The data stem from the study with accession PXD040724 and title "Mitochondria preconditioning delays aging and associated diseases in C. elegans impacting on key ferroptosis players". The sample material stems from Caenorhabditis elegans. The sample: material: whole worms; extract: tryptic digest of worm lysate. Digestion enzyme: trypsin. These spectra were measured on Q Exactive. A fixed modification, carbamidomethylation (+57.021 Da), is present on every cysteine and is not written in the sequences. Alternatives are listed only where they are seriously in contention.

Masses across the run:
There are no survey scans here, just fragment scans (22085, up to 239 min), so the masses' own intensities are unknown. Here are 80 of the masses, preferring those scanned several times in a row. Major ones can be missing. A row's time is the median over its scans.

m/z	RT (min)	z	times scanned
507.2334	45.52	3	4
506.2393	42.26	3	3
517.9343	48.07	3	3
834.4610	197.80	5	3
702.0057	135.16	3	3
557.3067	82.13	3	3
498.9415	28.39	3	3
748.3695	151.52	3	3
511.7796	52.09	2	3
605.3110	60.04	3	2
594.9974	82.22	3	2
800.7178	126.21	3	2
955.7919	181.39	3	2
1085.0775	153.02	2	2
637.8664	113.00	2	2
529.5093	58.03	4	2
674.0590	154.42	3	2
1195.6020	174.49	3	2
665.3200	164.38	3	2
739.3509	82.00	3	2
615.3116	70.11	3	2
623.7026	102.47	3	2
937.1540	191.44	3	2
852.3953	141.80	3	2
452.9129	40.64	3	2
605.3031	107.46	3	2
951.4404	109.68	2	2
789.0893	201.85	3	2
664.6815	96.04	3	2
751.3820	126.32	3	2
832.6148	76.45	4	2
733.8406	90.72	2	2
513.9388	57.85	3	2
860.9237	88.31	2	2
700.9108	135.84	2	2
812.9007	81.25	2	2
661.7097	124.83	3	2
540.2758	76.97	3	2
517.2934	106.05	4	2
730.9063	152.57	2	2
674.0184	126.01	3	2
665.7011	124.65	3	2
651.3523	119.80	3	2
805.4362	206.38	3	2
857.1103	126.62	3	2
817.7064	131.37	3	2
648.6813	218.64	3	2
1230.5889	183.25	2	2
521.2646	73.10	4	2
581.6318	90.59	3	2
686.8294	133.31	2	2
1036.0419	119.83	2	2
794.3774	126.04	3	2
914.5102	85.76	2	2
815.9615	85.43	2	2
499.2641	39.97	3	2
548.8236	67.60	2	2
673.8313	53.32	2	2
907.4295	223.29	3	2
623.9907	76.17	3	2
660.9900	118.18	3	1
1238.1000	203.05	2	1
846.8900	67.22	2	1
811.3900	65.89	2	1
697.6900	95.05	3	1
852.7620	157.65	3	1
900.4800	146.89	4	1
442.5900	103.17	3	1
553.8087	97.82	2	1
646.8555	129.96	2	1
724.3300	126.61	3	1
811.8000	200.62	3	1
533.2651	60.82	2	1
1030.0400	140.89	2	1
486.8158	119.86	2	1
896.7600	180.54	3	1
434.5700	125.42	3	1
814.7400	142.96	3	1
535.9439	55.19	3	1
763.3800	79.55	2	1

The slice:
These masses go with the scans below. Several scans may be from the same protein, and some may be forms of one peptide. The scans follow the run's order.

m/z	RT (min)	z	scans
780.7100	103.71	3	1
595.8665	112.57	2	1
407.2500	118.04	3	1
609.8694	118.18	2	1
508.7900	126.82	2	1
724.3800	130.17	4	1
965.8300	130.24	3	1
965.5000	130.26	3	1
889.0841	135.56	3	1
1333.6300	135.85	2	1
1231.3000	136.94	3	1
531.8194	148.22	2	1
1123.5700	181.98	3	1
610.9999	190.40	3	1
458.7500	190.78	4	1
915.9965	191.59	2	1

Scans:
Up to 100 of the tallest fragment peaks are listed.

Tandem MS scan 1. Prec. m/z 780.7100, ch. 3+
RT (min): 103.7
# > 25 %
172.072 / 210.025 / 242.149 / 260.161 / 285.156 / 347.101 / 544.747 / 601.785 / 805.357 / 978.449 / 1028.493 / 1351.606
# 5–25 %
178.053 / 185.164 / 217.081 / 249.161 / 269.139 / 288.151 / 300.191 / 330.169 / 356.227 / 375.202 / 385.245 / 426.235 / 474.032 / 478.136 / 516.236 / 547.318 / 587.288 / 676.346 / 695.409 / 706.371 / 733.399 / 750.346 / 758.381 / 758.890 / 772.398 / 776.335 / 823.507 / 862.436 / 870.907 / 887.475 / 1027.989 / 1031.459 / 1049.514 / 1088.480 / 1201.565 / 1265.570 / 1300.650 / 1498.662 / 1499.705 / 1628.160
Identified fragments: 172.072 b2, 285.156 b3, 300.191 int. LVS, 516.236 y9-NH3++, 547.318 y5, 733.399 y6, 805.357 y14-NH3++, 862.436 y7, 978.449 y17++, 1027.989 y18++, 1028.493 y18++ isotope, 1088.480 b20-NH3++, 1351.606 y12, 1498.662 y13
Leading candidate: NGLVSEIQFSSEDAEWSKNAK via the M+1 peak
Match confidence: highly likely

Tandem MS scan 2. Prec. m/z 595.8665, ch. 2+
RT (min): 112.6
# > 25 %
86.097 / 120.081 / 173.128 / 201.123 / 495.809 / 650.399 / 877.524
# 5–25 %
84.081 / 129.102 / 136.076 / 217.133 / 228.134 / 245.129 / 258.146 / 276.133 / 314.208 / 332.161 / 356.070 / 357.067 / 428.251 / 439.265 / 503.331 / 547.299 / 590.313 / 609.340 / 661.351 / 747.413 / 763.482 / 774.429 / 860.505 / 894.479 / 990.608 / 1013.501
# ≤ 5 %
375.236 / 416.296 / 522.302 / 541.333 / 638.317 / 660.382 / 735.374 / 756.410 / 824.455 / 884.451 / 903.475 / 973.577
Identified fragments: 84.081 immonium K-NH3, 86.097 immonium L/I, 120.081 immonium F, 129.102 y1-H2O, 173.128 a2, 201.123 b2, 228.134 int. LN, 314.208 b3, 416.296 y3, 428.251 b4, 439.265 y7++, 495.809 y8++, 503.331 y4, 541.333 b5, 650.399 y5, 763.482 y6, 860.505 y7-NH3, 877.524 y7, 973.577 y8-NH3, 990.608 y8
Leading candidate: SILNLFSLRK
Match confidence: almost certain

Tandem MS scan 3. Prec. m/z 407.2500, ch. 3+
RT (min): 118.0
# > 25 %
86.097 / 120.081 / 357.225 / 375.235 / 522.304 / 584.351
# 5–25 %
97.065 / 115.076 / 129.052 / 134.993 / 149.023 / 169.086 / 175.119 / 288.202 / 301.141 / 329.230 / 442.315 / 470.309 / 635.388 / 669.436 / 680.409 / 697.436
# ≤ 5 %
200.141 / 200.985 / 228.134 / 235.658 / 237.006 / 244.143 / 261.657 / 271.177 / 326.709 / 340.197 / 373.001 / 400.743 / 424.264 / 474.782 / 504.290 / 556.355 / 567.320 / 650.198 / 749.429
Identified fragments: 86.097 immonium L/I, 120.081 immonium F, 175.119 y1, 200.141 int. LN-CO, 228.134 int. LN, 235.658 b4++, 244.143 b2, 261.657 y4++, 271.177 y2-NH3, 288.202 y2, 329.230 a3, 340.197 b3-NH3, 357.225 b3, 375.235 y3, 442.315 a4, 470.309 b4, 504.290 y4-H2O, 522.304 y4, 556.355 a5, 567.320 b5-NH3, 584.351 b5, 635.388 y5, 669.436 a6, 680.409 b6-NH3, 697.436 b6, 749.429 y6
Leading candidate: RSILNLFSLR via the M+1 peak
Match confidence: almost certain

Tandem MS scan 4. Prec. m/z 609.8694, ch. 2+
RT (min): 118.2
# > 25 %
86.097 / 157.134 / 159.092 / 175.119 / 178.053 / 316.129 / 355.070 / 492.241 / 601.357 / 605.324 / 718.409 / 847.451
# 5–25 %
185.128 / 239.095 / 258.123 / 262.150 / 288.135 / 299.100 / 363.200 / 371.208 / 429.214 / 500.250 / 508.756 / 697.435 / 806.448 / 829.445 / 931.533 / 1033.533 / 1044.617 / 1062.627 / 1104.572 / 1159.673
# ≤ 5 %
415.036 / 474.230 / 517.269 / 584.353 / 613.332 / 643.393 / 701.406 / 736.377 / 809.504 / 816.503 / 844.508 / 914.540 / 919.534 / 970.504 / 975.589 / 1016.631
Identified fragments: 86.097 immonium L/I, 175.119 y1, 584.353 b5, 601.357 p-NH3++, 697.435 b6, 816.503 a7, 844.508 b7, 931.533 b8, 975.589 y8, 1044.617 b9, 1062.627 y9
Leading candidate: RSILNLFSLR
Match confidence: almost certain
Looks chimeric with: LAWELLETSR (2+, m/z 609.33): 185.128 b2, 262.150 y2, 363.200 y3, 371.208 b3, 492.241 y4, 500.250 b4, 605.324 y5, 613.332 b5, 718.409 y6, 847.451 y7, 1033.533 y8, 1104.572 y9

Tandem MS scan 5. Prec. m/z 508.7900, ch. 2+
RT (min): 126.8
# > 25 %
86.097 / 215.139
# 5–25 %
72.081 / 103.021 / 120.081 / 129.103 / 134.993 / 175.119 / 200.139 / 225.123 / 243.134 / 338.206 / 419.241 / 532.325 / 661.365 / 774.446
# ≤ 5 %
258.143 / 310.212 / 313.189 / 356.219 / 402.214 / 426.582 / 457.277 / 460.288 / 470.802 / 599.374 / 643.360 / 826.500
Identified fragments: 86.097 immonium L/I, 120.081 immonium F, 175.119 y1, 215.139 a2, 225.123 b2-H2O, 243.134 b2, 338.206 b3-H2O, 356.219 b3, 402.214 y3-NH3, 419.241 y3, 532.325 y4, 643.360 y5-H2O, 661.365 y5, 774.446 y6
Leading candidate: ELLELPFR
Match confidence: almost certain

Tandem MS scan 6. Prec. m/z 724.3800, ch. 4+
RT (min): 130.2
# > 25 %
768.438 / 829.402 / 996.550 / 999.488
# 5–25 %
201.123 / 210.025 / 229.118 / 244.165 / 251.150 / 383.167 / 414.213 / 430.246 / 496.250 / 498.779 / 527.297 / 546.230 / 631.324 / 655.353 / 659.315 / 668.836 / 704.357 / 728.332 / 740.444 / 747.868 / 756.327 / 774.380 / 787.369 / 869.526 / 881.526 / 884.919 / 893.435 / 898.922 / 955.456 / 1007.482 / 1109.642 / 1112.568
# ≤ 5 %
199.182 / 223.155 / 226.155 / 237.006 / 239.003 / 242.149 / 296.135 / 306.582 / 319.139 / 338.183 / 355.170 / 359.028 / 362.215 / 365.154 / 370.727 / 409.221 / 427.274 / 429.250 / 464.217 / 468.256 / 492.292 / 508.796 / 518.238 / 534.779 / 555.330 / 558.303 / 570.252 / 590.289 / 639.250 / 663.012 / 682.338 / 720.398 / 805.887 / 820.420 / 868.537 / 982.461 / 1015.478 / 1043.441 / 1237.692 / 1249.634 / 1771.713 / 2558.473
Identified fragments: 201.123 int. ID-CO, 223.155 int. IH-CO, 226.155 y2-H2O, 229.118 int. ID, 242.149 int. LQ, 244.165 y2, 251.150 int. IH, 296.135 int. ASH, 338.183 int. SHI, 383.167 int. SASH, 409.221 int. ASHI, 414.213 b3, 430.246 y3, 492.292 int. IHLQ, 498.779 b8++, 527.297 b4, 558.303 y4, 570.252 int. PQSEQ, 655.353 b5, 668.836 y11++, 704.357 y12++, 740.444 a6, 747.868 y13++, 756.327 int. PQSEQW, 768.438 b6, 774.380 y6, 829.402 y14++, 881.526 b7, 884.919 y15-NH3++, 893.435 y15++, 982.461 y8-NH3, 996.550 b8, 999.488 y8, 1007.482 y17++, 1109.642 b9, 1112.568 y9, 1237.692 b10, 1249.634 y10
Leading candidate: YIHLQLIDIQYSASHIPQSEQWPK
Match confidence: almost certain

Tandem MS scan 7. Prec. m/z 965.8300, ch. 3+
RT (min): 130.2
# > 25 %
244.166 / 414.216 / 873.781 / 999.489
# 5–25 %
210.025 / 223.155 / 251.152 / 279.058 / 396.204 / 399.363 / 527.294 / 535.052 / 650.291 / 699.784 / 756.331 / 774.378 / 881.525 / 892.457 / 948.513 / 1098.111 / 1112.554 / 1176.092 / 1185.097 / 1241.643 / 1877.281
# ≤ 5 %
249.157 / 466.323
Relative to scan 6, this peptide measures about 0.98 Da heavier. Recurring here: scan 6's b3, b4, b7, y2, y6 and y8.
Identified fragments: 223.155 int. IH-CO, 244.166 y2, 249.157 a2, 251.152 int. IH, 396.204 b3-H2O, 414.216 b3, 527.294 b4, 756.331 int. PQSEQW, 774.378 y6, 873.781 y22+++, 881.525 b7, 892.457 b15++, 999.489 y8, 1176.092 y20-H2O++, 1185.097 y20++, 1241.643 y21++
Leading candidate: YIHLQLIDIQ[Deamidated]YSASHIPQSEQWPK
Match confidence: more likely than not
Alternative assignments: YIHLQ[Deamidated]LIDIQYSASHIPQSEQWPK, less likely; YIHLQLIDIQYSASHIPQSEQWPK via the M+1 peak, less likely

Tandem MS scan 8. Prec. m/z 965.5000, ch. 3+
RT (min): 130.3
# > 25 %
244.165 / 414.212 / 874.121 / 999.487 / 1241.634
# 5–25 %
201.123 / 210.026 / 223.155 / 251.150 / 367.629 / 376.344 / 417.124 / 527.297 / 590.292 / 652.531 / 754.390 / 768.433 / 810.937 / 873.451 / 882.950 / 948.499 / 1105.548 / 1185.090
The same neutral mass as scan 6, at another charge and at about the same time. Shared peaks include scan 6's b3, b4, b6, y2 and y8.
Identified fragments: 223.155 int. IH-CO, 244.165 y2, 251.150 int. IH, 414.212 b3, 527.297 b4, 768.433 b6, 873.451 y22+++, 882.950 b15-H2O++, 948.499 b16++, 999.487 y8
Leading candidate: YIHLQLIDIQYSASHIPQSEQWPK
Match confidence: about even

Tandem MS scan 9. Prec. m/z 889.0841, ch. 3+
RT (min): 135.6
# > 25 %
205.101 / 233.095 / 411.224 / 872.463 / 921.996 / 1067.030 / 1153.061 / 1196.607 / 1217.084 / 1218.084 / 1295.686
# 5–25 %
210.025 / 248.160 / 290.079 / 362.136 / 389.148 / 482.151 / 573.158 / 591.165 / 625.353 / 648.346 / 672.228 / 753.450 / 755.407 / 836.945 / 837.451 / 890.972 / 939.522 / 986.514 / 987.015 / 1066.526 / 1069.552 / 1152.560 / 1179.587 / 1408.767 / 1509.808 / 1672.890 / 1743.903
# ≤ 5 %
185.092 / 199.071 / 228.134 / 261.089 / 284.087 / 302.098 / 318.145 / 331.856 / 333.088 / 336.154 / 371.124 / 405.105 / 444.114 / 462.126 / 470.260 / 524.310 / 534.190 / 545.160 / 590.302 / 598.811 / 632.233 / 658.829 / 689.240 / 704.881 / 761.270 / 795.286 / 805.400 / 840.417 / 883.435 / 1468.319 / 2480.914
Identified fragments: 205.101 a2, 228.134 int. VQ, 233.095 b2, 248.160 y2, 261.089 int. ME, 284.087 int. EGD-H2O, 290.079 int. CE, 302.098 int. EGD, 318.145 int. AYT-H2O, 333.088 int. GDC, 336.154 int. AYT, 362.136 b3, 389.148 int. CEV, 405.105 int. DCE, 411.224 y3, 462.126 int. EGDC, 470.260 y8++, 524.310 y4, 534.190 b5, 590.302 y10-NH3++, 598.811 y10++, 625.353 y5, 648.346 y11++, 704.881 y12++, 753.450 y6, 755.407 y13++, 836.945 y14++, 837.451 y14++ isotope, 872.463 y15++, 921.996 y16++, 939.522 y8, 986.514 y17++, 987.015 y17++ isotope, 1066.526 y18++, 1067.030 y18++ isotope, 1152.560 y20++, 1153.061 y20++ isotope, 1179.587 y10-NH3, 1196.607 y10, 1217.084 y21++, 1295.686 y11, 1408.767 y12, 1509.808 y13, 1672.890 y14, 1743.903 y15
Leading candidate: TMEGDCEVAYTIVQEGEKTIYTK
Match confidence: almost certain

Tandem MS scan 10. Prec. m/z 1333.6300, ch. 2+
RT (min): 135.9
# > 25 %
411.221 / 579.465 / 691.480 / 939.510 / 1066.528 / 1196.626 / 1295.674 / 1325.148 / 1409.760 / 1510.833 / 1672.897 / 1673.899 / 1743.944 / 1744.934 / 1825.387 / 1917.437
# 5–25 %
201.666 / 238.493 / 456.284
Identified fragments: 411.221 y3, 939.510 y8, 1066.528 y18++, 1196.626 y10, 1295.674 y11, 1672.897 y14, 1673.899 y14 isotope, 1743.944 y15, 1744.934 y15 isotope
Leading candidate: TMEGDCEVAYTIVQEGEKTIYTK via the M+1 peak
Match confidence: highly likely

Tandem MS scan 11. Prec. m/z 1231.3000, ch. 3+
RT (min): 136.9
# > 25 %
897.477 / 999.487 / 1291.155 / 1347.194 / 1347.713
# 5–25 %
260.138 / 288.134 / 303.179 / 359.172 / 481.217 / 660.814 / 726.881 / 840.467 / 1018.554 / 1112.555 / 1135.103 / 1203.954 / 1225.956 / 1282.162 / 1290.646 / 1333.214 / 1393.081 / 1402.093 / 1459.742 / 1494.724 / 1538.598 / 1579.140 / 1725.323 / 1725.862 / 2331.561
Compared with scan 6, the neutral mass is about 797.39 Da heavier. The peaks in common include scan 6's y8 and y9. Moved by the same mass, divided by the ion's charge: that scan's b8++ to 897.477 (b15++ here).
Identified fragments: 726.881 b12++, 897.477 b15++, 999.487 y8, 1112.555 y9, 1282.162 b22-NH3++, 1290.646 b22++, 1291.155 b22++ isotope, 1347.194 b23++, 1459.742 b25++, 1494.724 y13, 1725.862 y29++
Leading candidate: LQAVDDRYIHLQLIDIQYSASHIPQSEQWPK
Match confidence: about even

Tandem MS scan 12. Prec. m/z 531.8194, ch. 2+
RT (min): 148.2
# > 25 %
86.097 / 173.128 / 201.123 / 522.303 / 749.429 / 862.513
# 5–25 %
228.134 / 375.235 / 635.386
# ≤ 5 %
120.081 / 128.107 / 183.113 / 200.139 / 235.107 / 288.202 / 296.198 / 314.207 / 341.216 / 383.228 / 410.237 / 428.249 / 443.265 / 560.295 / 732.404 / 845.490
Compared with scan 2, the neutral mass is about 128.09 Da lighter. Shared peaks include scan 2's b2, b3 and b4. Shifted by that mass: scan 2's y3 to 288.202 (y2 here), y4 to 375.235 (y3 here), y5 to 522.303 (y4 here), y6 to 635.386 (y5 here), y7 to 749.429 (y6 here).
Identified fragments: 86.097 immonium L/I, 120.081 immonium F, 173.128 a2, 183.113 b2-H2O, 200.139 int. LN-CO, 201.123 b2, 228.134 int. LN, 235.107 int. FS, 288.202 y2, 296.198 b3-H2O, 314.207 b3, 341.216 int. ILN, 375.235 y3, 410.237 b4-H2O, 428.249 b4, 522.303 y4, 635.386 y5, 732.404 y6-NH3, 749.429 y6, 845.490 y7-NH3, 862.513 y7
Leading candidate: SILNLFSLR
Match confidence: almost certain

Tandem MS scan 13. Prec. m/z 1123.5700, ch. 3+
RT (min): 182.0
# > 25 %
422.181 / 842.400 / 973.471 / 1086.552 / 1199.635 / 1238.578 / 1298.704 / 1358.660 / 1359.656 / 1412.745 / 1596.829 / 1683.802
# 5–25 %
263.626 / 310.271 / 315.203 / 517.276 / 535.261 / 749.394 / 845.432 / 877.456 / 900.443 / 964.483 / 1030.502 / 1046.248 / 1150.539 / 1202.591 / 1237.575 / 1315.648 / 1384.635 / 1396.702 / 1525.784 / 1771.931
Identified fragments: 422.181 y3, 535.261 y4, 749.394 y6, 842.400 y15++, 877.456 y7, 964.483 y8, 1150.539 y10, 1237.575 y11, 1315.648 b11, 1384.635 y12, 1683.802 y15
Leading candidate: SEYVYKFDGLLLSGLPTTFSDASQTLISCR
Match confidence: highly likely

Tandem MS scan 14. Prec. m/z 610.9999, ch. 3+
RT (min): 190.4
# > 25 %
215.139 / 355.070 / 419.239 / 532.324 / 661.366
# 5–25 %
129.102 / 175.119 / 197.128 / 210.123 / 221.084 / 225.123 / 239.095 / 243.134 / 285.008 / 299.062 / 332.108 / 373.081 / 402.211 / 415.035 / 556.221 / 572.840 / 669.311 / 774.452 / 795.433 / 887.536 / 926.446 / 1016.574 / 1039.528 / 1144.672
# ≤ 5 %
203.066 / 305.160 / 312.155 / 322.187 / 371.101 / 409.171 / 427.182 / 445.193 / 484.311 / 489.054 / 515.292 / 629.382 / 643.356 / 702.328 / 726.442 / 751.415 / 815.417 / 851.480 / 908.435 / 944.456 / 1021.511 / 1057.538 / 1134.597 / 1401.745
Relative to scan 5, the neutral mass is about 814.41 Da heavier. The peaks in common include scan 5's b2, y1, y3, y4, y5 and y6.
Identified fragments: 175.119 y1, 203.066 int. SD, 210.123 y3++, 215.139 a2, 225.123 b2-H2O, 243.134 b2, 305.160 y2-NH3, 312.155 b3-H2O, 322.187 y2, 332.108 int. SDE, 402.211 y3-NH3, 419.239 y3, 427.182 b4-H2O, 445.193 b4, 484.311 int. LKEL, 515.292 y4-NH3, 532.324 y4, 556.221 b5-H2O, 572.840 y9++, 629.382 y10++, 643.356 y5-H2O, 661.366 y5, 669.311 b6-H2O, 751.415 y12++, 774.452 y6, 815.417 b7, 851.480 y14++, 887.536 y7, 926.446 b8-H2O, 944.456 b8, 1016.574 y8, 1039.528 b9-H2O, 1057.538 b9, 1144.672 y9
Leading candidate: ELSDELKELLELPFR
Match confidence: almost certain

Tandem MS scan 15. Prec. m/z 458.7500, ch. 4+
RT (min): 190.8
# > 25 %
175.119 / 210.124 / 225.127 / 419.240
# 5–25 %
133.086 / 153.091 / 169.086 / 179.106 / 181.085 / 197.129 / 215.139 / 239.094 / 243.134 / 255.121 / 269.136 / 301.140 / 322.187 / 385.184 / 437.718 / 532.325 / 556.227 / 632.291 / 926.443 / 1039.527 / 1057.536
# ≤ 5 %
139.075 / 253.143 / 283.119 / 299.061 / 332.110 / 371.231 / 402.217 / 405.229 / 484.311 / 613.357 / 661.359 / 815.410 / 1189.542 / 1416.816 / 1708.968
Identified fragments: 175.119 y1, 210.124 y3++, 215.139 a2, 225.127 b2-H2O, 243.134 b2, 322.187 y2, 332.110 int. SDE, 371.231 int. ELK, 402.217 y3-NH3, 419.240 y3, 484.311 int. LKEL, 532.325 y4, 556.227 b5-H2O, 661.359 y5, 815.410 b7, 926.443 b8-H2O, 1039.527 b9-H2O, 1057.536 b9
Leading candidate: ELSDELKELLELPFR via the M+1 peak
Match confidence: almost certain

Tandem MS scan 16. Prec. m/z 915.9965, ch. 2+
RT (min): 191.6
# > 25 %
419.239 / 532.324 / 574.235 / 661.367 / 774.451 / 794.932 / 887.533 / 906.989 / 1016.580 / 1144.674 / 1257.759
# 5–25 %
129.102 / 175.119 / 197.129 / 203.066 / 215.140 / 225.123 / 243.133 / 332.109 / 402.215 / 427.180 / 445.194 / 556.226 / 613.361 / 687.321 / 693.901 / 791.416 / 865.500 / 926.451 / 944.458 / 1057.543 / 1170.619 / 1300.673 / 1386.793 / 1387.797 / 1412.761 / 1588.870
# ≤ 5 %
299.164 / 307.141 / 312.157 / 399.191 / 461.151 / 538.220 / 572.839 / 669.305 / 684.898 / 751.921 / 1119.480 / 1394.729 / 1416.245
The same neutral mass as scan 14, at another charge. Recurring here: that scan's y3, y4, y5, y6, y7, y8, y9 and y9++.
Identified fragments: 175.119 y1, 203.066 int. SD, 215.140 a2, 225.123 b2-H2O, 243.133 b2, 312.157 b3-H2O, 332.109 int. SDE, 402.215 y3-NH3, 419.239 y3, 427.180 b4-H2O, 445.194 b4, 532.324 y4, 556.226 b5-H2O, 572.839 y9++, 574.235 b5, 661.367 y5, 669.305 b6-H2O, 684.898 y11-H2O++, 687.321 b6, 693.901 y11++, 774.451 y6, 794.932 y13++, 887.533 y7, 906.989 p-H2O++, 926.451 b8-H2O, 944.458 b8, 1016.580 y8, 1057.543 b9, 1144.674 y9, 1170.619 b10, 1257.759 y10, 1386.793 y11, 1387.797 y11 isotope, 1412.761 b12, 1588.870 y13
Leading candidate: ELSDELKELLELPFR
Match confidence: almost certain

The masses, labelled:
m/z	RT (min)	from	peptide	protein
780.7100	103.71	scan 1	NGLVSEIQFSSEDAEWSKNAK via the M+1 peak	vit-3 (or a close relative)
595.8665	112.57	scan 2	SILNLFSLRK	vit-3 (or a close relative)
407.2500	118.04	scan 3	RSILNLFSLR via the M+1 peak	vit-3 (or a close relative)
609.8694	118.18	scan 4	RSILNLFSLR	vit-3 (or a close relative)
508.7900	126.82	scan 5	ELLELPFR	vit-3 (or a close relative)
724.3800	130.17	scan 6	YIHLQLIDIQYSASHIPQSEQWPK	vit-3 (or a close relative)
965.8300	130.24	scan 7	YIHLQLIDIQ[Deamidated]YSASHIPQSEQWPK (uncertain)	vit-3 (or a close relative), if the peptide is right
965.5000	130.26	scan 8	YIHLQLIDIQYSASHIPQSEQWPK (uncertain)	vit-3 (or a close relative), if the peptide is right
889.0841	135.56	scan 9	TMEGDCEVAYTIVQEGEKTIYTK	vit-3 (or a close relative)
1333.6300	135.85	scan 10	TMEGDCEVAYTIVQEGEKTIYTK via the M+1 peak	vit-3 (or a close relative)
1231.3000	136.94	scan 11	LQAVDDRYIHLQLIDIQYSASHIPQSEQWPK (uncertain)	vit-3 (or a close relative), if the peptide is right
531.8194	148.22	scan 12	SILNLFSLR	vit-3 (or a close relative)
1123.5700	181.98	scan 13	SEYVYKFDGLLLSGLPTTFSDASQTLISCR	vit-3 (or a close relative)
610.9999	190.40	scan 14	ELSDELKELLELPFR	vit-3 (or a close relative)
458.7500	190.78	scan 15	ELSDELKELLELPFR via the M+1 peak	vit-3 (or a close relative)
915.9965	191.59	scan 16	ELSDELKELLELPFR	vit-3 (or a close relative)

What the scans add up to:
- Scans 1, 2, 3, 4, 5, 6, 9, 10, 12, 13, 14, 15 and 16: 9 peptides of Vitellogenin-3 (vit-3, Q9N4J2). These scans cover residues 28-57, 67-90, 98-112, 117-148 and 177-199 of its 1603 residues. Each could also come from a close relative. Scans 7, 8 and 11 may belong here too.